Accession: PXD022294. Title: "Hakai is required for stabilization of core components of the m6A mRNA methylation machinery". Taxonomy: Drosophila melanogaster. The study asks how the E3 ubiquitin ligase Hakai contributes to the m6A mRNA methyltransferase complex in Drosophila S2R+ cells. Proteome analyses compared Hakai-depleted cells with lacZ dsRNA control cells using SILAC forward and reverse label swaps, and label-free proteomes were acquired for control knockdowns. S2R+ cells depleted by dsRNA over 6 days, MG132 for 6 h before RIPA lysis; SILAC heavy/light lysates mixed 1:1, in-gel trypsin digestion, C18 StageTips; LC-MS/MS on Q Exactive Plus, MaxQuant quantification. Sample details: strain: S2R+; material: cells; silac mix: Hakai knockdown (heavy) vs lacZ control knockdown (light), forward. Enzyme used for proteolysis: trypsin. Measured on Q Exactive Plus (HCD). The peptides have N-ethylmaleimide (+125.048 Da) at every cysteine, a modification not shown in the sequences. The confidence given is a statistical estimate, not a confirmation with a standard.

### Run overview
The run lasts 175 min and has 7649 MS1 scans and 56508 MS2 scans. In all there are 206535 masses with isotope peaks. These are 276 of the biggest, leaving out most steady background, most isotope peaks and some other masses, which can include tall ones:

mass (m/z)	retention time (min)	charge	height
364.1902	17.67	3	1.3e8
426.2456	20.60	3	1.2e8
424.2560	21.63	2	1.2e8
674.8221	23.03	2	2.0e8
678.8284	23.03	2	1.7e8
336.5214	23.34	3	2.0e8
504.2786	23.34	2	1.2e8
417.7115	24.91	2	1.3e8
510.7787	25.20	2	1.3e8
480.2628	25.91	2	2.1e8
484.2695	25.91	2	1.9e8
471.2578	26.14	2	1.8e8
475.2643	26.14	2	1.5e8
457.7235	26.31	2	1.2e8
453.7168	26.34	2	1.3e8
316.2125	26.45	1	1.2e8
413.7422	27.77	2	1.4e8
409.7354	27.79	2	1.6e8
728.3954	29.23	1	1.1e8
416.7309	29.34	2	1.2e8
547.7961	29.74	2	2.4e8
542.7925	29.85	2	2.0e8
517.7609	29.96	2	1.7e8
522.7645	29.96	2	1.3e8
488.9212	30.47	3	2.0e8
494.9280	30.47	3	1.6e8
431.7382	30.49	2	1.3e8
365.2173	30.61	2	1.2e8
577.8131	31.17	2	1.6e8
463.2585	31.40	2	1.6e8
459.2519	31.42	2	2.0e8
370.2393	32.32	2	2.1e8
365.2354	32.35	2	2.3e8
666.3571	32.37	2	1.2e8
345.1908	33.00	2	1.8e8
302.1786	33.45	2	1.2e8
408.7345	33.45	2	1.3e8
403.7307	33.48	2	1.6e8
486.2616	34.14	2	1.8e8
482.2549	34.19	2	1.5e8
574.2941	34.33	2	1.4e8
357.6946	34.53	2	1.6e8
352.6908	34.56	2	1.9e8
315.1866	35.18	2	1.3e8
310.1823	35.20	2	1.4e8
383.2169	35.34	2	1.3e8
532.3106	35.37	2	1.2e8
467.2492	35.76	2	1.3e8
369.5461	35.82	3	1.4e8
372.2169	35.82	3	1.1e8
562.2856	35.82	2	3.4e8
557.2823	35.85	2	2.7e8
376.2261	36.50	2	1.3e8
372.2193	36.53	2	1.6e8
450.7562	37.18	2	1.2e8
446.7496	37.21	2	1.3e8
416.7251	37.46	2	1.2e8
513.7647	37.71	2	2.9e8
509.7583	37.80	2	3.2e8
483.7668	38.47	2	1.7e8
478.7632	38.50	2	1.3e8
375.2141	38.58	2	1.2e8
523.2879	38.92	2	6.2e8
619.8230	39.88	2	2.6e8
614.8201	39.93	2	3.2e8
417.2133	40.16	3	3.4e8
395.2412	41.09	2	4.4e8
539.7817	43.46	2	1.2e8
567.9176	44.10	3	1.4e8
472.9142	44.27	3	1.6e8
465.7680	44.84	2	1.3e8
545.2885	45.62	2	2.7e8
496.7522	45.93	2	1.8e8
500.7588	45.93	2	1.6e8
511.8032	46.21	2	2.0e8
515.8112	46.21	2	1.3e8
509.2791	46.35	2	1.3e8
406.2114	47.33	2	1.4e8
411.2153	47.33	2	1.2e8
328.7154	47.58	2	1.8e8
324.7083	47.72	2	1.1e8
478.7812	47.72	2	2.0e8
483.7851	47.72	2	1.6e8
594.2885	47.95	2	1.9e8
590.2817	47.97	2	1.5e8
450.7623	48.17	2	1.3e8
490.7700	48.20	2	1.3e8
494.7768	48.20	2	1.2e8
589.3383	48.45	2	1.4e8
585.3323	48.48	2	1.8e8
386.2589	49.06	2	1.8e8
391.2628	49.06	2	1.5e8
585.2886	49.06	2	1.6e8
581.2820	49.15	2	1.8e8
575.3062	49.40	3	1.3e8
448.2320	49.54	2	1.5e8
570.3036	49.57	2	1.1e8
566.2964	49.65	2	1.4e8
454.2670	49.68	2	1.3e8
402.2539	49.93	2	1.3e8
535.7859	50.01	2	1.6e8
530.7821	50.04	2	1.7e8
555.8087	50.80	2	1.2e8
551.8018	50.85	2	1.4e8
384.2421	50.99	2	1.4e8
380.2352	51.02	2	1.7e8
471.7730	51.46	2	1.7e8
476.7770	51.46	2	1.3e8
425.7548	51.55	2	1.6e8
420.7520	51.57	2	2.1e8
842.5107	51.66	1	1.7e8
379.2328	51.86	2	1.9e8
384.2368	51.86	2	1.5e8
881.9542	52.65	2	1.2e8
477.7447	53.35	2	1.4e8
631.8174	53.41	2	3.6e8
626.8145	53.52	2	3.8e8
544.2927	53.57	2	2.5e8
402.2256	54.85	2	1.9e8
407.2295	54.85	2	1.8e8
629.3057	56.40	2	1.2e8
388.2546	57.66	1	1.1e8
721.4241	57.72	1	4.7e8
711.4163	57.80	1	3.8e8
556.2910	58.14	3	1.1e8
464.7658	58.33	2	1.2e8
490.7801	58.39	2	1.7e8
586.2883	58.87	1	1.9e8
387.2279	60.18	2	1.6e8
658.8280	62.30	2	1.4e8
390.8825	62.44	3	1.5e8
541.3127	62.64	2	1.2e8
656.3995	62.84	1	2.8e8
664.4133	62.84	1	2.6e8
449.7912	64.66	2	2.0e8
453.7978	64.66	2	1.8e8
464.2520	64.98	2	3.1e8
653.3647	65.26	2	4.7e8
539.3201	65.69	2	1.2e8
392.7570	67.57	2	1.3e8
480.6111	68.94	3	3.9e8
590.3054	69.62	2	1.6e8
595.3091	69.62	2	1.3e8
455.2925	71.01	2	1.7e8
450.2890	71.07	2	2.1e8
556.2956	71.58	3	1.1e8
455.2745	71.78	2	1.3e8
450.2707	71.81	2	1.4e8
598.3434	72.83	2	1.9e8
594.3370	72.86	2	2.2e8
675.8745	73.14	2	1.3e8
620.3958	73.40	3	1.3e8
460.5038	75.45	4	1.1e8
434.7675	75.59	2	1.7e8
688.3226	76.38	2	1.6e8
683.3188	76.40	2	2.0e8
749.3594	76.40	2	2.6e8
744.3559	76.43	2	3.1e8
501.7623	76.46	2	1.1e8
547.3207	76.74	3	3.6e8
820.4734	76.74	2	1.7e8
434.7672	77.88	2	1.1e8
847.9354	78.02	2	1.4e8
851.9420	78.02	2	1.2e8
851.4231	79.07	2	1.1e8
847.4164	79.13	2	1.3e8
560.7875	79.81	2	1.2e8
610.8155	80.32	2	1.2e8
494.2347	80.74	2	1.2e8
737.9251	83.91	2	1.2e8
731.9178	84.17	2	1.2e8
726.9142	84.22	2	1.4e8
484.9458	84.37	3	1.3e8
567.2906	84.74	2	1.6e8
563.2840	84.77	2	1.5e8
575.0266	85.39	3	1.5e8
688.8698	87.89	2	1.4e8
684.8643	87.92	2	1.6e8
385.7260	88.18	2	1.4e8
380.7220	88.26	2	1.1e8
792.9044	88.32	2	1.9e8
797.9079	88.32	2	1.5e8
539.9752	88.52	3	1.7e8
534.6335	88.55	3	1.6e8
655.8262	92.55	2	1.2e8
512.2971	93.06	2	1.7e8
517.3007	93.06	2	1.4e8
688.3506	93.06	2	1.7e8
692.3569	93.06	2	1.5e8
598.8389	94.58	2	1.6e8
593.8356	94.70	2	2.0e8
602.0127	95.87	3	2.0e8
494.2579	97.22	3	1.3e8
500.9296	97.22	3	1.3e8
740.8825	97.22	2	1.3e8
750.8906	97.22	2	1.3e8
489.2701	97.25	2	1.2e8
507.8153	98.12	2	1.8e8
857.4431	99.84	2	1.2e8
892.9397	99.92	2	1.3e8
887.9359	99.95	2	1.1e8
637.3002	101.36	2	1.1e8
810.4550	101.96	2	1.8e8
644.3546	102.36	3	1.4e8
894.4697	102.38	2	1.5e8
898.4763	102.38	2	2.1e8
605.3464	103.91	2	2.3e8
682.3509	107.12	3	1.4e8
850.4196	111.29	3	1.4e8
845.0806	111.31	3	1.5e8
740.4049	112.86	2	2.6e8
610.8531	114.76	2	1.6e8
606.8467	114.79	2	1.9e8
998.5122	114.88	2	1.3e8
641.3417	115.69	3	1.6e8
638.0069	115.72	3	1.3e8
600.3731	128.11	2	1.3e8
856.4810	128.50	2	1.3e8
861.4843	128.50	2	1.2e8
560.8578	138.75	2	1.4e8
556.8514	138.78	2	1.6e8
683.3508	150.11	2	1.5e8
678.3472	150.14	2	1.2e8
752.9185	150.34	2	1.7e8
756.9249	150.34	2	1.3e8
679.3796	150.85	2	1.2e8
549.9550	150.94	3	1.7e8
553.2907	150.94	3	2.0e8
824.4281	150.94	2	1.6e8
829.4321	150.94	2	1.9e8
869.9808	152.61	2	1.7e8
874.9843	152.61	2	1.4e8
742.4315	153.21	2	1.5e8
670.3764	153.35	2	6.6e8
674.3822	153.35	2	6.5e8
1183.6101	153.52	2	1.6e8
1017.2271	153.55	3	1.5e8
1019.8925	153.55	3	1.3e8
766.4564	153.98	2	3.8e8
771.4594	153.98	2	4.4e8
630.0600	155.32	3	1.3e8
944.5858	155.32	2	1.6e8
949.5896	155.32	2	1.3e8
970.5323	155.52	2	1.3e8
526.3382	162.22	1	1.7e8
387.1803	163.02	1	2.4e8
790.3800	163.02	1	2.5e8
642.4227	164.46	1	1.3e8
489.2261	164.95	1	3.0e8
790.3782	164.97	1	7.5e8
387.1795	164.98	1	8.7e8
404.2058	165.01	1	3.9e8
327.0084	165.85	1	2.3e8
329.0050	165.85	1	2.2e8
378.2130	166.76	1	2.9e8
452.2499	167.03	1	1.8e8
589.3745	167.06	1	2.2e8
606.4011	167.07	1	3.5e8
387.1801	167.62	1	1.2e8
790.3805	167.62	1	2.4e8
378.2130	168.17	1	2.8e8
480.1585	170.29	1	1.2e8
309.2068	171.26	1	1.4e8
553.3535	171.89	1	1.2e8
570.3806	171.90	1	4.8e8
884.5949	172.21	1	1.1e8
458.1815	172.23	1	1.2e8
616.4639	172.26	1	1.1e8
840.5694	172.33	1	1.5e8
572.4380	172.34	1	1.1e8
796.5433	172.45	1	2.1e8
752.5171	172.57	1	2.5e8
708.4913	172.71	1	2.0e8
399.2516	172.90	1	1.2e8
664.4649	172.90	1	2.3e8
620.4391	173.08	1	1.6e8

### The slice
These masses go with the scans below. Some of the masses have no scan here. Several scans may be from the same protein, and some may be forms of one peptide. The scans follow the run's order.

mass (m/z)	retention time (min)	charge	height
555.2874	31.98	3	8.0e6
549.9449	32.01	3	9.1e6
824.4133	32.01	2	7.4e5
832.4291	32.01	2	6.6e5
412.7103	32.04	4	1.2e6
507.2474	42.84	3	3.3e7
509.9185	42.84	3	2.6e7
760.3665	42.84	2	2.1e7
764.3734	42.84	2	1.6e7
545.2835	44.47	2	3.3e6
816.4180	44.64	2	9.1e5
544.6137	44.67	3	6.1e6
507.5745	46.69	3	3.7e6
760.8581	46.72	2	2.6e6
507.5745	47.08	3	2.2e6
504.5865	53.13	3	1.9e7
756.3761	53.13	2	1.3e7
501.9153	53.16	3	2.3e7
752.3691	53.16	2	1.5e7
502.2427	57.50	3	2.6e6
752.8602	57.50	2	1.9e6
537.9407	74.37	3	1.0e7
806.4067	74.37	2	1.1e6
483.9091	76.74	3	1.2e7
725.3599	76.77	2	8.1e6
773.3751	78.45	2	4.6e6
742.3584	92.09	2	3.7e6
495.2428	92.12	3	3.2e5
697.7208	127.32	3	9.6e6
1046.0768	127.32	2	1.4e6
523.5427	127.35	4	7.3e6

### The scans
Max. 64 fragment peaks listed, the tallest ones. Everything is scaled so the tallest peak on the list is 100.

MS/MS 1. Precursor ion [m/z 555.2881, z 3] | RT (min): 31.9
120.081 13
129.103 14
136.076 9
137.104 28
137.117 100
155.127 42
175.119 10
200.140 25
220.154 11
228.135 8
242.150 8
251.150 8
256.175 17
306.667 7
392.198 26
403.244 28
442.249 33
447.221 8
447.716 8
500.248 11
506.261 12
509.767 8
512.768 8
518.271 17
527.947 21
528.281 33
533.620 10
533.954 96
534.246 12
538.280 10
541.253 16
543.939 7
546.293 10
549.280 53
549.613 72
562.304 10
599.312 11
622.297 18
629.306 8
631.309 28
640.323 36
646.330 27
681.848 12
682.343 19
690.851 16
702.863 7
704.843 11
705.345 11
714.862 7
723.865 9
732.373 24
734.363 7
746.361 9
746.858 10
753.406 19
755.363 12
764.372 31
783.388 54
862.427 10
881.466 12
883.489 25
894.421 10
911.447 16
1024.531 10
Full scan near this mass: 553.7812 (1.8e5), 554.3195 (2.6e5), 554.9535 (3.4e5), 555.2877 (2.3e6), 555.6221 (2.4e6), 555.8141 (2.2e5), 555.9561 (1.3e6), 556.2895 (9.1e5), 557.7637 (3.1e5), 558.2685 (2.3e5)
Possible sequences: {"K(+8.01)M(+15.99)QEVLQHQDFTK(+8.01)": "near certain, 99%"}
Source protein: AT21416p (Past1, Q8T8W3)
Annotated peaks:
  120.081 Imm-F
  137.117 y1-H2O
  155.127 y1
  220.154 b2-CH4SO
  242.150 int(LQ)
  256.175 y2
  392.198 y6++
  403.244 y3
  447.221 y7-H2O++
  447.716 y7-NH3++
  509.767 b8++
  512.768 y8++
  518.271 y4
  533.954 parent-CH4SO+++
  541.253 b4
  549.280 parent-H2O+++
  549.613 parent-NH3+++
  562.304 y9++
  629.306 y5-NH3
  631.309 b10++
  640.323 b5
  646.330 y5
  681.848 y11-H2O++
  682.343 y11-NH3++
  690.851 y11++
  704.843 b11++
  705.345 b11++ isotope
  732.373 y12-CH4SO++
  746.361 b12-H2O++
  746.858 b12-NH3++
  753.406 b6
  755.363 b12++
  764.372 y12++
  783.388 y6
  881.466 b7
  894.421 y7-NH3
  911.447 y7
  1024.531 y8

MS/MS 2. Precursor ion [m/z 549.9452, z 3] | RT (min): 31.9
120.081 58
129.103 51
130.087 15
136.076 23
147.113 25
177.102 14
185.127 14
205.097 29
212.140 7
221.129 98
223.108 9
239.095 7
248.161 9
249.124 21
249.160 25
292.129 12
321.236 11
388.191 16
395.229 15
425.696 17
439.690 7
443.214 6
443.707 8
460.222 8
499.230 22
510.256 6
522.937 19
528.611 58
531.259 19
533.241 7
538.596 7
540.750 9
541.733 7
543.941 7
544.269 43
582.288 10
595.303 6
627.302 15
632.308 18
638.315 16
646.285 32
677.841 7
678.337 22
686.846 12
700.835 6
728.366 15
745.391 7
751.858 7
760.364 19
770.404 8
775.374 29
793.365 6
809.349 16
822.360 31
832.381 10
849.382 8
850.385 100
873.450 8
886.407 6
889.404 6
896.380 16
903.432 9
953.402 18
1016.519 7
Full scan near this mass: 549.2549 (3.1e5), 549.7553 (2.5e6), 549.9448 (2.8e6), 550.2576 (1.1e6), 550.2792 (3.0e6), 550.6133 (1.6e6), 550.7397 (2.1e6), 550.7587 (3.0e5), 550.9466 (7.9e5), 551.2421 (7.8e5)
Possible sequences: {"KM(+15.99)QEVLQHQDFTK": "near certain, 99%"}
Source protein: AT21416p (Past1, Q8T8W3)
Annotated peaks:
  120.081 Imm-F
  129.103 y1-H2O
  130.087 y1-NH3
  147.113 y1
  212.140 b2-CH4SO
  248.161 y2
  388.191 y6++
  395.229 y3
  443.214 y7-H2O++
  443.707 y7-NH3++
  510.256 y4
  528.611 parent-CH4SO+++
  533.241 b4
  543.941 parent-H2O+++
  544.269 parent-NH3+++
  627.302 b10++
  632.308 b5
  638.315 y5
  677.841 y11-H2O++
  678.337 y11-NH3++
  686.846 y11++
  700.835 b11++
  728.366 b6-NH3
  745.391 b6
  751.858 y12-NH3++
  760.364 y12++
  775.374 y6
  873.450 b7
  886.407 y7-NH3
  903.432 y7
  1016.519 y8

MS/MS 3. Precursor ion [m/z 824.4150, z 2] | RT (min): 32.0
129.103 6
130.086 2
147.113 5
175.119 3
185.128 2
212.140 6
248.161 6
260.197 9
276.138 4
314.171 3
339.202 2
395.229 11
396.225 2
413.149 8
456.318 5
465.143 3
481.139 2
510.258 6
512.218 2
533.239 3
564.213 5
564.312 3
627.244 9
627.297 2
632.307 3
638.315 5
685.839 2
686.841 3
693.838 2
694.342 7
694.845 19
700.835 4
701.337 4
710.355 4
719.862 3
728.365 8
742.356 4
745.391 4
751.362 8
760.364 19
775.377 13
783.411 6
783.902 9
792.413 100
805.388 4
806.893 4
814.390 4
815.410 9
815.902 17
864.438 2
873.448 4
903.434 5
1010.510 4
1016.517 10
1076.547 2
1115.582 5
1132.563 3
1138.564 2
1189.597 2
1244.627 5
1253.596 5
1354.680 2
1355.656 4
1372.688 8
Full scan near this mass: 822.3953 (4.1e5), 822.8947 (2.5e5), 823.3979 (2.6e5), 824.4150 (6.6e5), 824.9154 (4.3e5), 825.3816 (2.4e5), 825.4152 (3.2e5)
Same neutral mass as scan 2, in a different charge state and at about the same time. Recurring here: that scan's y3, y4, y5, y6, y7, y8, y11++ and y12++.
Possible sequences: {"KM(+15.99)QEVLQHQDFTK": "near certain, 99%"}
Source protein: AT21416p (Past1, Q8T8W3)
Annotated peaks:
  129.103 y1-H2O
  130.086 y1-NH3
  147.113 y1
  212.140 b2-CH4SO
  248.161 y2
  276.138 b2
  395.229 y3
  510.258 y4
  533.239 b4
  627.297 b10++
  632.307 b5
  638.315 y5
  686.841 y11++
  700.835 b11++
  701.337 b11++ isotope
  728.365 b6-NH3
  742.356 b12-H2O++
  745.391 b6
  751.362 b12++
  760.364 y12++
  775.377 y6
  792.413 parent-CH4SO++
  815.410 parent-H2O++
  815.902 parent-NH3++
  873.448 b7
  903.434 y7
  1010.510 b8
  1016.517 y8
  1115.582 y9
  1138.564 b9
  1189.597 b10-CH4SO
  1244.627 y10
  1253.596 b10
  1354.680 y11-H2O
  1355.656 y11-NH3
  1372.688 y11

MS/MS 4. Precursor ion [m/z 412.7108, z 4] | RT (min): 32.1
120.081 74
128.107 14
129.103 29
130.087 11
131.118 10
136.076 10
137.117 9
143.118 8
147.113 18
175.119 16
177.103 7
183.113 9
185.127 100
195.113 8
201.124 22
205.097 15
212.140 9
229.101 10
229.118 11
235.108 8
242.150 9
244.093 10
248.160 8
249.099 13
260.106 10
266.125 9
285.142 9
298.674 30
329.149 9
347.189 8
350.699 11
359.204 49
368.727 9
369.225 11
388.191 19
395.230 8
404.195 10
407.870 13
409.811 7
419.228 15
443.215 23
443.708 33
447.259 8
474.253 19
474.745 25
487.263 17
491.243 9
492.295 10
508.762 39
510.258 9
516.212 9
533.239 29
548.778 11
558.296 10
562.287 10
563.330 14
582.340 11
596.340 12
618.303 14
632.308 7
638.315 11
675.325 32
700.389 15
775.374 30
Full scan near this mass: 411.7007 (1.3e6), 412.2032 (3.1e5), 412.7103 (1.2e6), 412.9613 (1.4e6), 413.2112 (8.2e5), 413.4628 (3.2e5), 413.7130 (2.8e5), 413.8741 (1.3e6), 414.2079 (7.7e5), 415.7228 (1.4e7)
Same neutral mass as scan 2, at another charge and at about the same time. The peaks in common include that scan's b5, y1, y2, y3, y4, y5, y6 and y6++.
Possible sequences: {"KM(+15.99)QEVLQHQDFTK": "near certain, 99%"}
Source protein: AT21416p (Past1, Q8T8W3)
Annotated peaks:
  120.081 Imm-F
  129.103 y1-H2O
  130.087 y1-NH3
  147.113 y1
  212.140 b2-CH4SO
  248.160 y2
  388.191 y6++
  395.230 y3
  404.195 b3
  443.215 y7-H2O++
  443.708 y7-NH3++
  508.762 y8++
  510.258 y4
  516.212 b4-NH3
  533.239 b4
  558.296 y9++
  632.308 b5
  638.315 y5
  775.374 y6

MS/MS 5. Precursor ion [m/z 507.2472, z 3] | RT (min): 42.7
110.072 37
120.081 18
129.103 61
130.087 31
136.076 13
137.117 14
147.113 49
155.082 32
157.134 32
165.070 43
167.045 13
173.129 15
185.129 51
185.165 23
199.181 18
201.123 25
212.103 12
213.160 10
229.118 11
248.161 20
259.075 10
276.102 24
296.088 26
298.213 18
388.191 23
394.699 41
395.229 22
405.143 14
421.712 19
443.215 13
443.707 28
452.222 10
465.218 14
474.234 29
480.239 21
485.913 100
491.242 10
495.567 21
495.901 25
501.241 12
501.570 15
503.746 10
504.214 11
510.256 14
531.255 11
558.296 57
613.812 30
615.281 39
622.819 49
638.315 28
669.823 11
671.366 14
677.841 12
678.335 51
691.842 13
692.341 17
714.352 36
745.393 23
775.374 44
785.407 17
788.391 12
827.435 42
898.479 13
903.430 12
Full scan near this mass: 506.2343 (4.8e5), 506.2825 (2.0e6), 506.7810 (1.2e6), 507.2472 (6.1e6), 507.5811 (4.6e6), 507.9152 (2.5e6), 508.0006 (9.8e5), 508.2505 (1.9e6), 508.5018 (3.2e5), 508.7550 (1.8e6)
Compared with scan 2, the neutral mass is about 128.09 Da lighter. Shared peaks include scan 2's y1, y2, y3, y4, y5, y6, y6++ and y7. Moved by the same mass: scan 2's b4 to 405.143 (b3 here), b5 to 504.214 (b4 here).
Possible sequences: {"M(+15.99)QEVLQHQDFTK": "near certain, 99%"}
Source protein: AT21416p (Past1, Q8T8W3)
Annotated peaks:
  110.072 Imm-H
  120.081 Imm-F
  129.103 y1-H2O
  130.087 y1-NH3
  147.113 y1
  185.165 int(VL-CO)
  201.123 int(EV-CO)
  212.103 b2-CH4SO
  213.160 int(VL)
  229.118 int(EV)
  248.161 y2
  259.075 b2-NH3
  276.102 b2
  388.191 y6++
  395.229 y3
  405.143 b3
  443.215 y7-H2O++
  443.707 y7-NH3++
  452.222 y7++
  485.913 parent-CH4SO+++
  501.241 parent-H2O+++
  501.570 parent-NH3+++
  504.214 b4
  510.256 y4
  558.296 y9++
  613.812 y10-H2O++
  622.819 y10++
  638.315 y5
  677.841 y11-H2O++
  678.335 y11-NH3++
  775.374 y6
  903.430 y7

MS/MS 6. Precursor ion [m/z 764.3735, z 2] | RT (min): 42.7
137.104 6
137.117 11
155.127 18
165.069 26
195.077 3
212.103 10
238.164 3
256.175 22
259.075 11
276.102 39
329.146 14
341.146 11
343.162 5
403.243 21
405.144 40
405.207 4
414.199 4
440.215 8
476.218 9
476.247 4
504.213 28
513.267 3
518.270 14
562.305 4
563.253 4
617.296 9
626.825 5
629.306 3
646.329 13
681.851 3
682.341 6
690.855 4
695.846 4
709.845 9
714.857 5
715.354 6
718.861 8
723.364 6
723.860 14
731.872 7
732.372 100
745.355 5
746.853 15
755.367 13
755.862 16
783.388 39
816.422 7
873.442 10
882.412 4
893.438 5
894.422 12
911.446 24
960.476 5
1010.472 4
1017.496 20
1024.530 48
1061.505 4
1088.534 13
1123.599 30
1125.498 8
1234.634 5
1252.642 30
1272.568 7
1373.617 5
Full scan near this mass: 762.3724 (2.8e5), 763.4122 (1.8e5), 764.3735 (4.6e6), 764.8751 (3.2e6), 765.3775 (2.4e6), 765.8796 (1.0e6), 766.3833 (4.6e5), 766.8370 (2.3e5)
Against scan 5, the neutral mass is about 8.01 Da heavier. Shared peaks include scan 5's b2, b3 and b4. Moved by the same mass: that scan's y1 to 155.127, y2 to 256.175, y3 to 403.243, y4 to 518.270, y5 to 646.329.
Possible sequences: {"M(+15.99)QEVLQHQDFTK(+8.01)": "near certain, 99%"}
Source protein: AT21416p (Past1, Q8T8W3)
Annotated peaks:
  137.117 y1-H2O
  155.127 y1
  212.103 b2-CH4SO
  238.164 y2-H2O
  256.175 y2
  259.075 b2-NH3
  276.102 b2
  341.146 b3-CH4SO
  403.243 y3
  405.144 b3
  440.215 b4-CH4SO
  476.218 a4
  504.213 b4
  518.270 y4
  562.305 y9++
  563.253 b9++
  617.296 b5
  626.825 y10++
  629.306 y5-NH3
  646.329 y5
  681.851 y11-H2O++
  682.341 y11-NH3++
  690.855 y11++
  732.372 parent-CH4SO++
  745.355 b6
  755.367 parent-H2O++
  755.862 parent-NH3++
  783.388 y6
  882.412 b7
  893.438 y7-H2O
  894.422 y7-NH3
  911.446 y7
  1010.472 b8
  1024.530 y8
  1061.505 b9-CH4SO
  1123.599 y9
  1125.498 b9
  1234.634 y10-H2O
  1252.642 y10
  1272.568 b10
  1373.617 b11

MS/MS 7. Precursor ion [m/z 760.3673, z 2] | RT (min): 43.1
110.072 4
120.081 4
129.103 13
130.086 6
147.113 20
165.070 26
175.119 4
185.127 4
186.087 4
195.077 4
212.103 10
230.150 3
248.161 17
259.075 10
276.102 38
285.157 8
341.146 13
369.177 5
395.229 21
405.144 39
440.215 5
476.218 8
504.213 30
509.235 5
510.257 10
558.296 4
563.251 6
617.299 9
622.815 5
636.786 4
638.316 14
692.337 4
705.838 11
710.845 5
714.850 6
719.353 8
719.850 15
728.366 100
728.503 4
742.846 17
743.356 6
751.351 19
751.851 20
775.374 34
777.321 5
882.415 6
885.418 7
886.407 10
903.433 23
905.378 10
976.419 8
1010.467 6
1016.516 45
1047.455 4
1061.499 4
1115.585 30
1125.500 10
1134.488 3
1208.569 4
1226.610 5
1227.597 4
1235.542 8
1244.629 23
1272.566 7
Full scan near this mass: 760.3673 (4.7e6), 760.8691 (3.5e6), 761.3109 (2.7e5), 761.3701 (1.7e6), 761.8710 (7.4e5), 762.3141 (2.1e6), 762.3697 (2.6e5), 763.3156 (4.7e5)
The same neutral mass as scan 5, at another charge and at about the same time. Shared peaks include scan 5's y2, y3, y4, y5, y6, y7, y9++ and y10++.
Possible sequences: {"M(+15.99)QEVLQHQDFTK": "near certain, 99%"}
Source protein: AT21416p (Past1, Q8T8W3)
Annotated peaks:
  110.072 Imm-H
  120.081 Imm-F
  129.103 y1-H2O
  130.086 y1-NH3
  147.113 y1
  212.103 b2-CH4SO
  230.150 y2-H2O
  248.161 y2
  259.075 b2-NH3
  276.102 b2
  341.146 b3-CH4SO
  395.229 y3
  405.144 b3
  440.215 b4-CH4SO
  476.218 a4
  504.213 b4
  510.257 y4
  558.296 y9++
  563.251 b9++
  617.299 b5
  622.815 y10++
  636.786 b10++
  638.316 y5
  728.366 parent-CH4SO++
  751.851 parent-NH3++
  775.374 y6
  882.415 b7
  885.418 y7-H2O
  886.407 y7-NH3
  903.433 y7
  1010.467 b8
  1016.516 y8
  1061.499 b9-CH4SO
  1115.585 y9
  1125.500 b9
  1208.569 b10-CH4SO
  1226.610 y10-H2O
  1227.597 y10-NH3
  1244.629 y10
  1272.566 b10

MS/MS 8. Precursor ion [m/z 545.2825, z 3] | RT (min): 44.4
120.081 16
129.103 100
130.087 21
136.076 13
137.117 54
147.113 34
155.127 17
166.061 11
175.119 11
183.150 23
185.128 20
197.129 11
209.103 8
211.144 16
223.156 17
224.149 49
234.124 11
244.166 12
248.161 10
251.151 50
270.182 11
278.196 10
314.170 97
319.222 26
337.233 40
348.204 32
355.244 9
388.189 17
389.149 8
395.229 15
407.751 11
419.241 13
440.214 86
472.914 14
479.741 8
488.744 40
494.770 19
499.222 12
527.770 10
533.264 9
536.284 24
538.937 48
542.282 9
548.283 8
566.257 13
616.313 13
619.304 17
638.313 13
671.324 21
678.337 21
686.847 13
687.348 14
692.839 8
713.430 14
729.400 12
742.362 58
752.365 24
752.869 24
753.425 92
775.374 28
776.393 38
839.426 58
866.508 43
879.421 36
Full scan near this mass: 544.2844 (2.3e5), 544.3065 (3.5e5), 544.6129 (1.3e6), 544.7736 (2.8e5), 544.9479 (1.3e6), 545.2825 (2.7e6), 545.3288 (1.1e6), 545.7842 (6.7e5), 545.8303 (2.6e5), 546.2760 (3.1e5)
Possible sequences: {"KMQEVLQHQDFTK at M+2": "near certain, 99%"}
Source protein: AT21416p (Past1, Q8T8W3)
Annotated peaks:
  120.081 Imm-F
  129.103 y1-H2O
  130.087 y1-NH3
  147.113 y1
  248.161 y2
  388.189 y6++
  395.229 y3
  538.937 parent-NH3+++
  616.313 b5
  619.304 b10++
  638.313 y5
  678.337 y11-NH3++
  686.847 y11++
  687.348 y11++ isotope
  692.839 b11++
  729.400 b6
  752.365 y12++
  752.869 y12++ isotope
  775.374 y6

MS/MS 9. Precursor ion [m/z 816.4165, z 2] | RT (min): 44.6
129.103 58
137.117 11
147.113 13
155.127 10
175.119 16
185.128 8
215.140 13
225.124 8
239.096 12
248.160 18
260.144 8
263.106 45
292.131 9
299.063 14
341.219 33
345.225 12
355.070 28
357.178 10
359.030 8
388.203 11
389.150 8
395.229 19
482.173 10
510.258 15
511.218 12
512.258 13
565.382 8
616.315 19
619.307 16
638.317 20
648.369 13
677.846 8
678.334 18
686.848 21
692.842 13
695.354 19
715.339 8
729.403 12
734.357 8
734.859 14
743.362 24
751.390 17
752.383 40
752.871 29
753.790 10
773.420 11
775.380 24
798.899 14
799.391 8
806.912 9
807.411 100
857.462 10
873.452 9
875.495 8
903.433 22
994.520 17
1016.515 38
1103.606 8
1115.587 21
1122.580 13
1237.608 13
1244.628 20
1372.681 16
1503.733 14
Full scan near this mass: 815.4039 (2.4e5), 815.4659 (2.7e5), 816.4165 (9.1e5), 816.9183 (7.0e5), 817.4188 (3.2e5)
Relative to scan 2, the neutral mass is about 16.00 Da lighter. The peaks in common include scan 2's y2, y3, y4, y5, y6, y7, y8 and y11++. Shifted by that mass, divided by the ion's charge: that scan's b5 to 616.315, b6 to 729.403, b7 to 857.462, b10++ to 619.307, b11++ to 692.842.
Possible sequences: {"KMQEVLQHQDFTK": "near certain, 99%"}
Source protein: AT21416p (Past1, Q8T8W3)
Annotated peaks:
  129.103 y1-H2O
  147.113 y1
  248.160 y2
  260.144 b2
  341.219 int(VLQ)
  357.178 int(QEV)
  388.203 b3
  389.150 int(MQE)
  395.229 y3
  510.258 y4
  616.315 b5
  619.307 b10++
  638.317 y5
  677.846 y11-H2O++
  678.334 y11-NH3++
  686.848 y11++
  692.842 b11++
  729.403 b6
  734.357 b12-H2O++
  734.859 b12-NH3++
  743.362 b12++
  775.380 y6
  807.411 parent-H2O++
  857.462 b7
  903.433 y7
  994.520 b8
  1016.515 y8
  1115.587 y9
  1122.580 b9
  1237.608 b10
  1244.628 y10
  1372.681 y11
  1503.733 y12

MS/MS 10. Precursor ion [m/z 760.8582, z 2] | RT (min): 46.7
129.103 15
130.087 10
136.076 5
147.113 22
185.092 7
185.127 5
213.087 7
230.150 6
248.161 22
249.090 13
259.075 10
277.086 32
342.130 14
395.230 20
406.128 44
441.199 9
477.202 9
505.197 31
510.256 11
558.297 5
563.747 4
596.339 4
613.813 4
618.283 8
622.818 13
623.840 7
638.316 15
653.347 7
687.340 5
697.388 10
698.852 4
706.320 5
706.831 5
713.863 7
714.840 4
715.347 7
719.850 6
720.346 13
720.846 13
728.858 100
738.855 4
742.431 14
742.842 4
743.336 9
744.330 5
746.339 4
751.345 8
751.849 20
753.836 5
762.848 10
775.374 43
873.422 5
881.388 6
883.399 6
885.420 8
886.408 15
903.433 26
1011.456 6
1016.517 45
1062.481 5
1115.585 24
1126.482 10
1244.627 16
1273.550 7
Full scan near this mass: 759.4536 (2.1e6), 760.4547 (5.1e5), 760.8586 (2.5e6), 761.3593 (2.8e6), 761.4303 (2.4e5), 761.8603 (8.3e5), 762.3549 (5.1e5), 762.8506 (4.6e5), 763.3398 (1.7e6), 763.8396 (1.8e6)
Against scan 7, this peptide measures about 0.98 Da heavier. Shared peaks include that scan's y5, y6, y7, y8, y9, y9++, y10 and y10++. Shifted by that mass: scan 7's b2 to 277.086, b3 to 406.128, b4 to 505.197, b5 to 618.283, b7 to 883.399.
Possible sequences: {"M(+15.99)Q(+0.98)EVLQHQDFTK": "near certain, 99%"}
Source protein: AT21416p (Past1, Q8T8W3)
Annotated peaks:
  129.103 y1-H2O
  130.087 y1-NH3
  147.113 y1
  213.087 b2-CH4SO
  230.150 y2-H2O
  248.161 y2
  249.090 a2
  259.075 b2-H2O
  277.086 b2
  342.130 b3-CH4SO
  395.230 y3
  406.128 b3
  441.199 b4-CH4SO
  477.202 a4
  505.197 b4
  510.256 y4
  558.297 y9++
  563.747 b9++
  613.813 y10-H2O++
  618.283 b5
  622.818 y10++
  638.316 y5
  687.340 y11++
  728.858 parent-CH4SO++
  746.339 b6
  751.849 parent-H2O++
  775.374 y6
  883.399 b7
  885.420 y7-H2O
  886.408 y7-NH3
  903.433 y7
  1011.456 b8
  1016.517 y8
  1062.481 b9-CH4SO
  1115.585 y9
  1126.482 b9
  1244.627 y10
  1273.550 b10

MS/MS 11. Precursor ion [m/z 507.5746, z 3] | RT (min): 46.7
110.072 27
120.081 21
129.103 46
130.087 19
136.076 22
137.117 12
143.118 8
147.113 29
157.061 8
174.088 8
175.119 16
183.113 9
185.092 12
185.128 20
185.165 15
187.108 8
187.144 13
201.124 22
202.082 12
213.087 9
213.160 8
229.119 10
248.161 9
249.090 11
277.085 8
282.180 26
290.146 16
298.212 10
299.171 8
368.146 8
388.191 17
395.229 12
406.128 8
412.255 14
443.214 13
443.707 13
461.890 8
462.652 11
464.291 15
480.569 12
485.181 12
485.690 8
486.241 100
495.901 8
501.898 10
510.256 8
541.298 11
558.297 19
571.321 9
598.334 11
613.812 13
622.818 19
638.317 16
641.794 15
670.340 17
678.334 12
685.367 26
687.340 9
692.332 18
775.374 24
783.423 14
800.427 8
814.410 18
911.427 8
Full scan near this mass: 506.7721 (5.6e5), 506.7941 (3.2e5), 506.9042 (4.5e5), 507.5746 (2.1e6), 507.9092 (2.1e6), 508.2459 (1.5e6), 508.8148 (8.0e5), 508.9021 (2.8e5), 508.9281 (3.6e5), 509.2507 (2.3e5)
Same neutral mass as scan 10, at another charge and at about the same time. Shared peaks include scan 10's y2, y3, y4, y5, y6, y9++, y10++ and y11++.
Possible sequences: {"M(+15.99)Q(+0.98)EVLQHQDFTK": "near certain, 99%"}
Source protein: AT21416p (Past1, Q8T8W3)
Annotated peaks:
  110.072 Imm-H
  120.081 Imm-F
  129.103 y1-H2O
  130.087 y1-NH3
  147.113 y1
  213.087 b2-CH4SO
  248.161 y2
  249.090 a2
  277.085 b2
  388.191 y6++
  395.229 y3
  406.128 b3
  443.214 y7-H2O++
  443.707 y7-NH3++
  486.241 parent-CH4SO+++
  501.898 parent-NH3+++
  510.256 y4
  558.297 y9++
  613.812 y10-H2O++
  622.818 y10++
  638.317 y5
  678.334 y11-H2O++
  687.340 y11++
  775.374 y6

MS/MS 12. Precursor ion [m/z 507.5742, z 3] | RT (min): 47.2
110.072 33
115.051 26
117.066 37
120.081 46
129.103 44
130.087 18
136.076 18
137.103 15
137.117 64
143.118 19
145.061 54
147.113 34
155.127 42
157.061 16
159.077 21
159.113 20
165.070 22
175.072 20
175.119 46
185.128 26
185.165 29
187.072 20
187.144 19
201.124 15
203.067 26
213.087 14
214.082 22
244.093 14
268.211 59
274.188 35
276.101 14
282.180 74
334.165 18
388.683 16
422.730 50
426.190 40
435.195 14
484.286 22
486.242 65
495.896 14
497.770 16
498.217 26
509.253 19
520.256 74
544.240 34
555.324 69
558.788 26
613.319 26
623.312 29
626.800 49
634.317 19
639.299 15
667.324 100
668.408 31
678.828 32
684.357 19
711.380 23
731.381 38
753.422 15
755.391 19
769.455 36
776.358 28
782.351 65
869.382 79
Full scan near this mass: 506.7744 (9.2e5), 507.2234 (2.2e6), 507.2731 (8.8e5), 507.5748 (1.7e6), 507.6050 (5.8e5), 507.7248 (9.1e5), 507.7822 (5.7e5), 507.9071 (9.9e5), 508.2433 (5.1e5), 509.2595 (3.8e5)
Relative to scan 7, this peptide measures about 0.98 Da heavier. Shared peaks include scan 7's b2 and y1. Moved by the same mass, divided by the ion's charge: scan 7's y5 to 639.299, y6 to 776.358, y9++ to 558.788, y10++ to 623.312.
Possible sequences: {"M(+15.99)QEVLQHQ(+0.98)DFTK": "likely, 70%", "something else": "long shot, 30%"}
Source protein: AT21416p (Past1, Q8T8W3), if the peptide is right
Annotated peaks:
  110.072 Imm-H
  120.081 Imm-F
  129.103 y1-H2O
  130.087 y1-NH3
  147.113 y1
  276.101 b2
  388.683 y6++
  486.242 parent-CH4SO+++
  509.253 y8++
  558.788 y9++
  623.312 y10++
  639.299 y5
  678.828 y11-NH3++
  776.358 y6

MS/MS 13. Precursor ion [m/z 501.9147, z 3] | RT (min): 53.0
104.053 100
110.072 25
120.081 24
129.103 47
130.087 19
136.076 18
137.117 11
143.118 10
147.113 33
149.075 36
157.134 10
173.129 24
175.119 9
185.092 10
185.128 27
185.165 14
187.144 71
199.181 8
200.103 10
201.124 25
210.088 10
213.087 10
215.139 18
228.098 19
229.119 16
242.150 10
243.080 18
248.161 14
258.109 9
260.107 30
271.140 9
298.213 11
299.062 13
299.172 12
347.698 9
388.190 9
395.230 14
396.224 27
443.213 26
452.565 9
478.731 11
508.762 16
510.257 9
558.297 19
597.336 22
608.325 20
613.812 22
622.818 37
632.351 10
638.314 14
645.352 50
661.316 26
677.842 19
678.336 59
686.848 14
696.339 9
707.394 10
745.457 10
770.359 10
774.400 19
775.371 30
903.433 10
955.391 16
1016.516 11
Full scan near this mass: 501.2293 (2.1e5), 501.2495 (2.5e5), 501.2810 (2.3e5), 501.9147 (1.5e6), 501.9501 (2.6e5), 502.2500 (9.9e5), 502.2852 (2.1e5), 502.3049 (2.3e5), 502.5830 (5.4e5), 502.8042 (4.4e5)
Compared with scan 5, this peptide measures about 16.00 Da lighter. Shared peaks include that scan's y3, y4, y5, y6, y6++, y7, y9++ and y10++. Moved by the same mass: scan 5's b2 to 260.107.
Possible sequences: {"MQEVLQHQDFTK": "near certain, 99%"}
Source protein: AT21416p (Past1, Q8T8W3)
Annotated peaks:
  104.053 Imm-M
  110.072 Imm-H
  120.081 Imm-F
  129.103 y1-H2O
  130.087 y1-NH3
  147.113 y1
  201.124 int(EV-CO)
  229.119 int(EV)
  242.150 int(LQ)
  243.080 b2-NH3
  248.161 y2
  258.109 int(QE)
  260.107 b2
  388.190 y6++
  395.230 y3
  443.213 y7-H2O++
  508.762 y8++
  510.257 y4
  558.297 y9++
  613.812 y10-H2O++
  622.818 y10++
  638.314 y5
  677.842 y11-H2O++
  678.336 y11-NH3++
  686.848 y11++
  775.371 y6
  903.433 y7
  1016.516 y8

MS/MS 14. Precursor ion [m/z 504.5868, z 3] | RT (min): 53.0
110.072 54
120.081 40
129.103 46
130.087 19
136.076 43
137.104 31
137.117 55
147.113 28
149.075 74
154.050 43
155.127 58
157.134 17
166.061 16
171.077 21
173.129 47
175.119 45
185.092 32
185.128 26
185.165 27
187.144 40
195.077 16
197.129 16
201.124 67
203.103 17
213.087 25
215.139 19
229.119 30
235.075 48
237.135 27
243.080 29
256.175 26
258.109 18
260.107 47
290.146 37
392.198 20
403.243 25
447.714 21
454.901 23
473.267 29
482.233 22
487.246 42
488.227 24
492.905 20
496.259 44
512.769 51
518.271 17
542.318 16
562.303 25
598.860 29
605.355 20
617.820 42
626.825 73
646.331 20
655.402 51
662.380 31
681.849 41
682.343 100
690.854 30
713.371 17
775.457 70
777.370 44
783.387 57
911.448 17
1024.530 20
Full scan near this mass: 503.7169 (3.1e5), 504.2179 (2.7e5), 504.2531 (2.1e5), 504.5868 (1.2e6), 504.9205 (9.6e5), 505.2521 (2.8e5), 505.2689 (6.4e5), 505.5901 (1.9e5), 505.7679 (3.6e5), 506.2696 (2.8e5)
Against scan 13, this peptide measures about 8.02 Da heavier. Recurring here: scan 13's b2. Moved by the same mass: scan 13's y1 to 155.127, y2 to 256.175, y3 to 403.243, y4 to 518.271, y5 to 646.331.
Possible sequences: {"MQEVLQHQDFTK(+8.01)": "near certain, 99%"}
Source protein: AT21416p (Past1, Q8T8W3)
Annotated peaks:
  110.072 Imm-H
  120.081 Imm-F
  137.117 y1-H2O
  155.127 y1
  243.080 b2-NH3
  256.175 y2
  260.107 b2
  392.198 y6++
  403.243 y3
  447.714 y7-NH3++
  512.769 y8++
  518.271 y4
  562.303 y9++
  617.820 y10-H2O++
  626.825 y10++
  646.331 y5
  681.849 y11-H2O++
  682.343 y11-NH3++
  690.854 y11++
  783.387 y6
  911.448 y7
  1024.530 y8

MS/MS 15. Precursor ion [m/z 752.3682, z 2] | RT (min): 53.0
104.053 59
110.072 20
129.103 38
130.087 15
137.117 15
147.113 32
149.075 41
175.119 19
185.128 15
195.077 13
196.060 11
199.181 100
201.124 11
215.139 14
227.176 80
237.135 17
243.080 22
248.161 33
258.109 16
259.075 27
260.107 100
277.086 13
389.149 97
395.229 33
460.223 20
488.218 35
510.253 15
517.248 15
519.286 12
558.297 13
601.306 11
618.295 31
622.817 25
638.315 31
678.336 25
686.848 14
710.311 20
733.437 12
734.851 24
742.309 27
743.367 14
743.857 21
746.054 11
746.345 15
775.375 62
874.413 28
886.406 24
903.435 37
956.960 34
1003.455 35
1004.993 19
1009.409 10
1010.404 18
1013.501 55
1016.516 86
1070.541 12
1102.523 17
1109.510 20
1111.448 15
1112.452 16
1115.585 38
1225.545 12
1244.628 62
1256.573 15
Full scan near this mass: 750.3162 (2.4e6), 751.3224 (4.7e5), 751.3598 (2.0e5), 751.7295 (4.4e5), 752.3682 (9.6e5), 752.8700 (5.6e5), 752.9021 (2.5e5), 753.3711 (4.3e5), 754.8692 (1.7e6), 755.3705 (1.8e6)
The same neutral mass as scan 13, at another charge and at about the same time. Shared peaks include that scan's y4, y5, y6, y7, y8, y9++, y10++ and y11++.
Possible sequences: {"MQEVLQHQDFTK": "near certain, 99%"}
Source protein: AT21416p (Past1, Q8T8W3)
Annotated peaks:
  104.053 Imm-M
  110.072 Imm-H
  129.103 y1-H2O
  130.087 y1-NH3
  147.113 y1
  243.080 b2-NH3
  248.161 y2
  258.109 int(QE)
  260.107 b2
  389.149 b3
  395.229 y3
  460.223 a4
  488.218 b4
  510.253 y4
  558.297 y9++
  601.306 b5
  622.817 y10++
  638.315 y5
  678.336 y11-NH3++
  686.848 y11++
  743.367 parent-H2O++
  743.857 parent-NH3++
  775.375 y6
  886.406 y7-NH3
  903.435 y7
  1016.516 y8
  1109.510 b9
  1115.585 y9
  1244.628 y10
  1256.573 b10

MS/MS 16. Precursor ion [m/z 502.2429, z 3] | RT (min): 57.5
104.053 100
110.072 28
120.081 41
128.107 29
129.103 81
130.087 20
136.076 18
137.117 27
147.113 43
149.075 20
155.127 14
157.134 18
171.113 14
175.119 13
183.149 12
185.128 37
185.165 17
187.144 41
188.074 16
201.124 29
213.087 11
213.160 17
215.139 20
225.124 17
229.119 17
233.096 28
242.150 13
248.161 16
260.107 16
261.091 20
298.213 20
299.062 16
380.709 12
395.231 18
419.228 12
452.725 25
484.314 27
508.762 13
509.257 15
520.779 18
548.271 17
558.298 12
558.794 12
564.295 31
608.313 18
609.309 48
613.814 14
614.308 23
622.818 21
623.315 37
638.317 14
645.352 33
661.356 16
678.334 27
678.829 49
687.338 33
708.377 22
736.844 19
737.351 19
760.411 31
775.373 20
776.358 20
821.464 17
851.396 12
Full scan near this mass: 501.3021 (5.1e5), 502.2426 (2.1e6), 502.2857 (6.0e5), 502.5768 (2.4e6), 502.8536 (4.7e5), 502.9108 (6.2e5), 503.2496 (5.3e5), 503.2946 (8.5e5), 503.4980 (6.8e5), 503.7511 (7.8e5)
Relative to scan 13, this peptide measures about 0.98 Da heavier. The peaks in common include that scan's y1, y2, y3, y5, y6, y8++, y9++ and y10++. Shifted by that mass, divided by the ion's charge: scan 13's b2 to 261.091, y11++ to 687.338.
Possible sequences: {"MQ(+0.98)EVLQHQDFTK": "very likely, 90%", "MQEVLQ(+0.98)HQDFTK": "long shot, 5%"}
Source protein: AT21416p (Past1, Q8T8W3)
Annotated peaks (best match):
  104.053 Imm-M
  110.072 Imm-H
  120.081 Imm-F
  129.103 y1-H2O
  130.087 y1-NH3
  147.113 y1
  233.096 a2
  248.161 y2
  261.091 b2
  395.231 y3
  508.762 y8++
  558.298 y9++
  558.794 y9++ isotope
  613.814 y10-H2O++
  614.308 y10-NH3++
  622.818 y10++
  638.317 y5
  678.334 y11-H2O++
  678.829 y11-NH3++
  687.338 y11++
  775.373 y6

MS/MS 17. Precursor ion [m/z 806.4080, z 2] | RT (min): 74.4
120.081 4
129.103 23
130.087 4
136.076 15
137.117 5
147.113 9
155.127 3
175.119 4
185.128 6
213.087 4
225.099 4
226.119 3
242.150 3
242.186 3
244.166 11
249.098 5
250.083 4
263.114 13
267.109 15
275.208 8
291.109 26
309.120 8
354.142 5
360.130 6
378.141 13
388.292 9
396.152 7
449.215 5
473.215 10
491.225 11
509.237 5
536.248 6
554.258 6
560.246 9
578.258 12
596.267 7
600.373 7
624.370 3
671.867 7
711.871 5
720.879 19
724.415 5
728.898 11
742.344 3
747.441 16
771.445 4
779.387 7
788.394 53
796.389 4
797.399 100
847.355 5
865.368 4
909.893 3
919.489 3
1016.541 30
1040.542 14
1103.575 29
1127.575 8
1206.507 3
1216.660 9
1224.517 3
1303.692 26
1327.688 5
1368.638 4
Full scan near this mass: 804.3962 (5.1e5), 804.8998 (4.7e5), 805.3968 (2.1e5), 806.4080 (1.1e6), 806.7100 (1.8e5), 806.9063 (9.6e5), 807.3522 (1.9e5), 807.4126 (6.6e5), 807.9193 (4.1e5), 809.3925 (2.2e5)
Possible sequences: {"(+42.01)-EHSISPGDFPDIKK": "likely, 75%", "something else": "long shot, 25%"}
Source protein: AT21416p (Past1, Q8T8W3), if the peptide is right
Annotated peaks:
  120.081 Imm-F
  129.103 y1-H2O
  130.087 y1-NH3
  147.113 y1
  213.087 int(PD)
  225.099 int(HS)
  242.186 int(IK)
  275.208 y2
  291.109 b2-H2O
  309.120 b2
  378.141 b3-H2O
  388.292 y3
  396.152 b3
  491.225 b4-H2O
  509.237 b4
  578.258 b5-H2O
  596.267 b5
  600.373 y5
  711.871 y13-H2O++
  720.879 y13++
  747.441 y6
  797.399 parent-H2O++
  847.355 b8-H2O
  865.368 b8
  919.489 y8
  1016.541 y9
  1103.575 y10
  1206.507 b11-H2O
  1216.660 y11
  1224.517 b11
  1303.692 y12

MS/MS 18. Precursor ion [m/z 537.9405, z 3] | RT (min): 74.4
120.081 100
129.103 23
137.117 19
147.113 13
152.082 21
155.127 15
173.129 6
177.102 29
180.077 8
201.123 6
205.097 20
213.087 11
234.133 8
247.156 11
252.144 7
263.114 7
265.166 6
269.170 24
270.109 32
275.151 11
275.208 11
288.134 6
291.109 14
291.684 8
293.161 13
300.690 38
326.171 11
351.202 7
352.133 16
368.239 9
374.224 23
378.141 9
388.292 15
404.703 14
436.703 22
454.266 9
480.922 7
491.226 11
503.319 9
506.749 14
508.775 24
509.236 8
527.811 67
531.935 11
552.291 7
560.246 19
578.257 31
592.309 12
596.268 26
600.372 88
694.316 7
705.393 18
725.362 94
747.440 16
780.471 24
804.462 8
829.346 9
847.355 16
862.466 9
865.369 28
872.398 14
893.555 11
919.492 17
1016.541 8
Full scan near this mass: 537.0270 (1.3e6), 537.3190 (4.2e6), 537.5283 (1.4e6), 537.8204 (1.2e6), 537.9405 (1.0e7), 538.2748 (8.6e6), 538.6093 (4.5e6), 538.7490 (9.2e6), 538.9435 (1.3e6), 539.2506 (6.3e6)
Possible sequences: {"(+42.01)-EHSISPGDFPDIKK": "likely, 75%", "something else": "long shot, 25%"}
Source protein: AT21416p (Past1, Q8T8W3), if the peptide is right
Annotated peaks:
  120.081 Imm-F
  129.103 y1-H2O
  147.113 y1
  173.129 int(SI-CO)
  201.123 int(SI)
  213.087 int(PD)
  270.109 int(PGD)
  275.208 y2
  291.109 b2-H2O
  291.684 y5-H2O++
  300.690 y5++
  326.171 int(PDI)
  374.224 y6++
  378.141 b3-H2O
  388.292 y3
  454.266 int(PDIK)
  480.922 y13+++
  491.226 b4-H2O
  503.319 y4
  508.775 y9++
  509.236 b4
  531.935 parent-H2O+++
  552.291 y10++
  578.257 b5-H2O
  596.268 b5
  600.372 y5
  747.440 y6
  847.355 b8-H2O
  862.466 y7
  865.369 b8
  919.492 y8
  1016.541 y9

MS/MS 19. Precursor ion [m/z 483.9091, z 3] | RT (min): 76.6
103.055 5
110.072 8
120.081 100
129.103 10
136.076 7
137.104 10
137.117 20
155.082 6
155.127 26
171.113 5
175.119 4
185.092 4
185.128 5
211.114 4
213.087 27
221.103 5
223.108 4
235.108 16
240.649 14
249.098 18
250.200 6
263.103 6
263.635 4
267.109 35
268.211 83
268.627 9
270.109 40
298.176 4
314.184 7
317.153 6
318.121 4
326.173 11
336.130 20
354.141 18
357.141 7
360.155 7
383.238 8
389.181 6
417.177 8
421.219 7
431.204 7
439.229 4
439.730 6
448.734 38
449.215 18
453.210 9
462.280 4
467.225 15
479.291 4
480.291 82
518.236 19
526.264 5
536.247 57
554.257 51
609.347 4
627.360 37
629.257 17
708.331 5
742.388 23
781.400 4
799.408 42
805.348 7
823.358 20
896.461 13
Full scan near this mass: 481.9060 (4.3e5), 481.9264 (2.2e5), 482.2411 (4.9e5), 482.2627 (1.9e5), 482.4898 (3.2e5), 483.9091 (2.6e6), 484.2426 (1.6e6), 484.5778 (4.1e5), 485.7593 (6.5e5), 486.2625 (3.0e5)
Possible sequences: {"EHSISPGDFPDIK(+8.01)": "near certain, 99%"}
Source protein: AT21416p (Past1, Q8T8W3)
Annotated peaks:
  110.072 Imm-H
  120.081 Imm-F
  137.117 y1-H2O
  155.082 int(PG)
  155.127 y1
  185.092 int(SP)
  213.087 int(PD)
  235.108 int(DF-CO)
  240.649 y4++
  249.098 b2-H2O
  250.200 y2-H2O
  263.103 int(DF)
  267.109 b2
  268.211 y2
  268.627 b5-H2O++
  270.109 int(PGD)
  298.176 int(ISP)
  314.184 y5++
  317.153 b6-H2O++
  326.173 int(PDI)
  336.130 b3-H2O
  354.141 b3
  357.141 int(SPGD)
  360.155 int(DFP)
  383.238 y3
  417.177 int(PGDF)
  439.229 a4
  439.730 y8-H2O++
  448.734 y8++
  449.215 b4-H2O
  462.280 y4-H2O
  467.225 b4
  480.291 y4
  526.264 a5
  536.247 b5-H2O
  554.257 b5
  609.347 y5-H2O
  627.360 y5
  629.257 int(PGDFPD)
  708.331 b7
  742.388 y6
  781.400 y7-H2O
  799.408 y7
  805.348 b8-H2O
  823.358 b8
  896.461 y8

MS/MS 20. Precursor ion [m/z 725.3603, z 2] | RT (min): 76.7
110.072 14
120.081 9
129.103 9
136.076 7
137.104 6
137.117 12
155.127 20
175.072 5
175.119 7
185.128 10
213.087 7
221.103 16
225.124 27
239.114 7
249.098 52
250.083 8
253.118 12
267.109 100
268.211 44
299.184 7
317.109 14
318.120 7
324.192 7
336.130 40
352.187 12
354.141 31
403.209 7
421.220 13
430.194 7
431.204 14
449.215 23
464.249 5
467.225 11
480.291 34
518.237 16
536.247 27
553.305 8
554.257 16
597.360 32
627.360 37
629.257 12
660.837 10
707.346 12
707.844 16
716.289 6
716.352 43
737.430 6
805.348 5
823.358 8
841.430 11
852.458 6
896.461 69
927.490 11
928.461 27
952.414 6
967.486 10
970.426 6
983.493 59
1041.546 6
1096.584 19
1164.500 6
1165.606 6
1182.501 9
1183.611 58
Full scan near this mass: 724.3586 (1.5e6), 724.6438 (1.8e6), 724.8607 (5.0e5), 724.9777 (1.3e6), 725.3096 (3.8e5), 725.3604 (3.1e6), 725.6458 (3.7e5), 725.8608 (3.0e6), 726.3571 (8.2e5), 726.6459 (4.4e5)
Same neutral mass as scan 19, at another charge and at about the same time. The peaks in common include scan 19's b4, b5, b8, y1, y2, y4, y5 and y8.
Possible sequences: {"EHSISPGDFPDIK(+8.01)": "near certain, 99%"}
Source protein: AT21416p (Past1, Q8T8W3)
Annotated peaks:
  110.072 Imm-H
  120.081 Imm-F
  137.117 y1-H2O
  155.127 y1
  213.087 int(PD)
  239.114 a2
  249.098 b2-H2O
  267.109 b2
  268.211 y2
  336.130 b3-H2O
  354.141 b3
  449.215 b4-H2O
  467.225 b4
  480.291 y4
  536.247 b5-H2O
  554.257 b5
  627.360 y5
  629.257 int(PGDFPD)
  660.837 y12++
  716.352 parent-H2O++
  805.348 b8-H2O
  823.358 b8
  896.461 y8
  952.414 b9-H2O
  970.426 b9
  983.493 y9
  1096.584 y10
  1164.500 b11-H2O
  1165.606 y11-H2O
  1182.501 b11
  1183.611 y11

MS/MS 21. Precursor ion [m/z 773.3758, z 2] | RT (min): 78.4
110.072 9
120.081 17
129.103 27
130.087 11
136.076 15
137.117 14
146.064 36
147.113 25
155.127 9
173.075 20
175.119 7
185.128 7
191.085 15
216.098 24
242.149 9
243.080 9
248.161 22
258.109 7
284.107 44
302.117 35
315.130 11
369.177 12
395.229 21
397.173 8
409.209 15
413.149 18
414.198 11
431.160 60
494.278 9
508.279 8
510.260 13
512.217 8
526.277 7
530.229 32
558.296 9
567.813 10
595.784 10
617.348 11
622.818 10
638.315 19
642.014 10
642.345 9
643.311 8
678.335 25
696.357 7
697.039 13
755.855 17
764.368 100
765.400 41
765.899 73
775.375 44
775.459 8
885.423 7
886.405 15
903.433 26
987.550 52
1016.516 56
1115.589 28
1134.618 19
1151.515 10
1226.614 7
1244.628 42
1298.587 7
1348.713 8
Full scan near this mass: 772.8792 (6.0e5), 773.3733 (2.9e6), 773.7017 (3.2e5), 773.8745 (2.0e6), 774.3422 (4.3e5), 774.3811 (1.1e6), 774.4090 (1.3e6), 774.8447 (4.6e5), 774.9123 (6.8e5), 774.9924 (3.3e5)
Possible sequences: {"(+42.01)-MQEVLQHQDFTK": "toss-up, 45%", "something else": "toss-up, 55%"}
Source protein: AT21416p (Past1, Q8T8W3), if the peptide is right
Annotated peaks:
  110.072 Imm-H
  120.081 Imm-F
  129.103 y1-H2O
  130.087 y1-NH3
  146.064 a1
  147.113 y1
  242.149 int(LQ)
  248.161 y2
  258.109 int(QE)
  284.107 b2-H2O
  302.117 b2
  395.229 y3
  413.149 b3-H2O
  431.160 b3
  510.260 y4
  512.217 b4-H2O
  530.229 b4
  558.296 y9++
  622.818 y10++
  638.315 y5
  643.311 b5
  678.335 y11-NH3++
  764.368 parent-H2O++
  775.375 y6
  885.423 y7-H2O
  886.405 y7-NH3
  903.433 y7
  1016.516 y8
  1115.589 y9
  1151.515 b9
  1226.614 y10-H2O
  1244.628 y10
  1298.587 b10

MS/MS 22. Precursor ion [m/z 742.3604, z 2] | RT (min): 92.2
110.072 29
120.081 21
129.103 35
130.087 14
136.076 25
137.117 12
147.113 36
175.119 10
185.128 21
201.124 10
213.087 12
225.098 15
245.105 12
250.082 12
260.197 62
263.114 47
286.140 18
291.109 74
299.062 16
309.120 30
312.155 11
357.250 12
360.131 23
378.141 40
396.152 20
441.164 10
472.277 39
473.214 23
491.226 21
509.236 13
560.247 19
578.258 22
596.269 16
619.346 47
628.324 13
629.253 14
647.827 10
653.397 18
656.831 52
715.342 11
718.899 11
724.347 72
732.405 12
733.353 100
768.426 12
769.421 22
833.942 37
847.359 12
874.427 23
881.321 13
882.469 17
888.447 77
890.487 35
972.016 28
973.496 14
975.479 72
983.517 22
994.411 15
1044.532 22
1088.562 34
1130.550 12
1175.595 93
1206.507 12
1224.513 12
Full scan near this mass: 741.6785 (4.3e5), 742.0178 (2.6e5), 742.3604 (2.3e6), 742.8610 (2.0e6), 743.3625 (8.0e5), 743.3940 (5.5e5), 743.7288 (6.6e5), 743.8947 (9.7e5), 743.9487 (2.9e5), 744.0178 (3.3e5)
Possible sequences: {"(+42.01)-EHSISPGDFPDIK": "very likely, 85%", "something else": "long shot, 15%"}
Source protein: AT21416p (Past1, Q8T8W3)
Annotated peaks:
  110.072 Imm-H
  120.081 Imm-F
  129.103 y1-H2O
  130.087 y1-NH3
  147.113 y1
  201.124 int(SI)
  213.087 int(PD)
  225.098 int(HS)
  260.197 y2
  291.109 b2-H2O
  309.120 b2
  378.141 b3-H2O
  396.152 b3
  472.277 y4
  491.226 b4-H2O
  509.236 b4
  578.258 b5-H2O
  596.269 b5
  619.346 y5
  629.253 int(PGDFPD)
  647.827 y12-H2O++
  656.831 y12++
  733.353 parent-H2O++
  847.359 b8-H2O
  888.447 y8
  975.479 y9
  1088.562 y10
  1175.595 y11
  1206.507 b11-H2O
  1224.513 b11

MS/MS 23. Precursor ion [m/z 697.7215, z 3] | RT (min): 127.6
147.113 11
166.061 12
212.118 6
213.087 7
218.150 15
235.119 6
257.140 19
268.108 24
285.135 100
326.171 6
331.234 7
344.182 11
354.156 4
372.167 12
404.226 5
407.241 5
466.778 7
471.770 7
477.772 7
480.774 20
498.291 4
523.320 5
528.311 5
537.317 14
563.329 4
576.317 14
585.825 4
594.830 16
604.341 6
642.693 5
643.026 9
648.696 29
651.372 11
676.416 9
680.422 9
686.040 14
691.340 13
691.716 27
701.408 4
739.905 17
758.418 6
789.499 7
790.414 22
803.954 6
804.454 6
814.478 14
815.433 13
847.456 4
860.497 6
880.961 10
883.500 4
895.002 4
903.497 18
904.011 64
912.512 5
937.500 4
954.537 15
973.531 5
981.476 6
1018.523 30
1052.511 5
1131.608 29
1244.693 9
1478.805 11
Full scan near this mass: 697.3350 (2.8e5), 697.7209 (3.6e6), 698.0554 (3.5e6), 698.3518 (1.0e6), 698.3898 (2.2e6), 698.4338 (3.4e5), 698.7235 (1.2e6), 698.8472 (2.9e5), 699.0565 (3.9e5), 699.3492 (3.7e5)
Possible sequences: {"FHSLKPHLLDIVDNMLAK": "near certain, 99%"}
Source protein: AT21416p (Past1, Q8T8W3)
Annotated peaks:
  147.113 y1
  218.150 y2
  235.119 int(PH)
  257.140 a2
  285.135 b2
  331.234 y3
  354.156 b3-H2O
  372.167 b3
  471.770 b8-H2O++
  480.774 b8++
  528.311 b9-H2O++
  537.317 b9++
  576.317 y5
  585.825 b10-H2O++
  594.830 b10++
  648.696 y17+++
  651.372 b11++
  691.340 y6
  691.716 parent-H2O+++
  739.905 y13++
  758.418 b13++
  790.414 y7
  803.954 y14++
  804.454 y14++ isotope
  815.433 b14++
  847.456 b7
  860.497 y15++
  880.961 b15++
  895.002 y16-H2O++
  903.497 y8
  904.011 y16++
  937.500 b16++
  1018.523 y9
  1131.608 y10
  1244.693 y11
  1478.805 y13

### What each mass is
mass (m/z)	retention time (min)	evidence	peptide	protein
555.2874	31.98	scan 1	K(+8.01)M(+15.99)QEVLQHQDFTK(+8.01)	Past1
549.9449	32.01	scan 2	KM(+15.99)QEVLQHQDFTK	Past1
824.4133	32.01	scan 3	KM(+15.99)QEVLQHQDFTK	Past1
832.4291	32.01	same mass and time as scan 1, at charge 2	K(+8.01)M(+15.99)QEVLQHQDFTK(+8.01)	Past1
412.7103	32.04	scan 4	KM(+15.99)QEVLQHQDFTK	Past1
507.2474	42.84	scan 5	M(+15.99)QEVLQHQDFTK	Past1
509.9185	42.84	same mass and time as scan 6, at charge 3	M(+15.99)QEVLQHQDFTK(+8.01)	Past1
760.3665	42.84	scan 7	M(+15.99)QEVLQHQDFTK	Past1
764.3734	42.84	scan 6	M(+15.99)QEVLQHQDFTK(+8.01)	Past1
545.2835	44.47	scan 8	KMQEVLQHQDFTK at M+2	Past1
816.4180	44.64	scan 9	KMQEVLQHQDFTK	Past1
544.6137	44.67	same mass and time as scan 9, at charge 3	KMQEVLQHQDFTK	Past1
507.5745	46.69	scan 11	M(+15.99)Q(+0.98)EVLQHQDFTK	Past1
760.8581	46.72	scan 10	M(+15.99)Q(+0.98)EVLQHQDFTK	Past1
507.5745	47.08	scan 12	M(+15.99)QEVLQHQ(+0.98)DFTK (uncertain)	Past1, if the peptide is right
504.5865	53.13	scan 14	MQEVLQHQDFTK(+8.01)	Past1
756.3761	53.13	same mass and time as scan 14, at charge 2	MQEVLQHQDFTK(+8.01)	Past1
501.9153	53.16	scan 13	MQEVLQHQDFTK	Past1
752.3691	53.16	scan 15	MQEVLQHQDFTK	Past1
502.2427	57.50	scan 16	MQ(+0.98)EVLQHQDFTK (site uncertain)	Past1
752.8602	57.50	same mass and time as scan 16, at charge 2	MQ(+0.98)EVLQHQDFTK (site uncertain)	Past1
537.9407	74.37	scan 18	(+42.01)-EHSISPGDFPDIKK (uncertain)	Past1, if the peptide is right
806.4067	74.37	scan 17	(+42.01)-EHSISPGDFPDIKK (uncertain)	Past1, if the peptide is right
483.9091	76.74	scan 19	EHSISPGDFPDIK(+8.01)	Past1
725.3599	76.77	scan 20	EHSISPGDFPDIK(+8.01)	Past1
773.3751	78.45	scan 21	(+42.01)-MQEVLQHQDFTK (only a guess)	Past1, if the peptide is right
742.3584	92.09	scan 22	(+42.01)-EHSISPGDFPDIK	Past1
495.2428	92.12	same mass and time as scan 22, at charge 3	(+42.01)-EHSISPGDFPDIK	Past1
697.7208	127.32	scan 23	FHSLKPHLLDIVDNMLAK	Past1
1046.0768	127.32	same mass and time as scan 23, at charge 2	FHSLKPHLLDIVDNMLAK	Past1
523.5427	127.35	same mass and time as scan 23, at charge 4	FHSLKPHLLDIVDNMLAK	Past1

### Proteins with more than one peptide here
- Scans 1, 2, 3, 4, 5, 6, 7, 8, 9, 10, 11, 13, 14, 15, 16, 19, 20, 22 and 23: 4 peptides of AT21416p (Past1, Q8T8W3). These scans cover residues 348-391 of its 540 residues. Scans 12, 17, 18 and 21 may belong here too.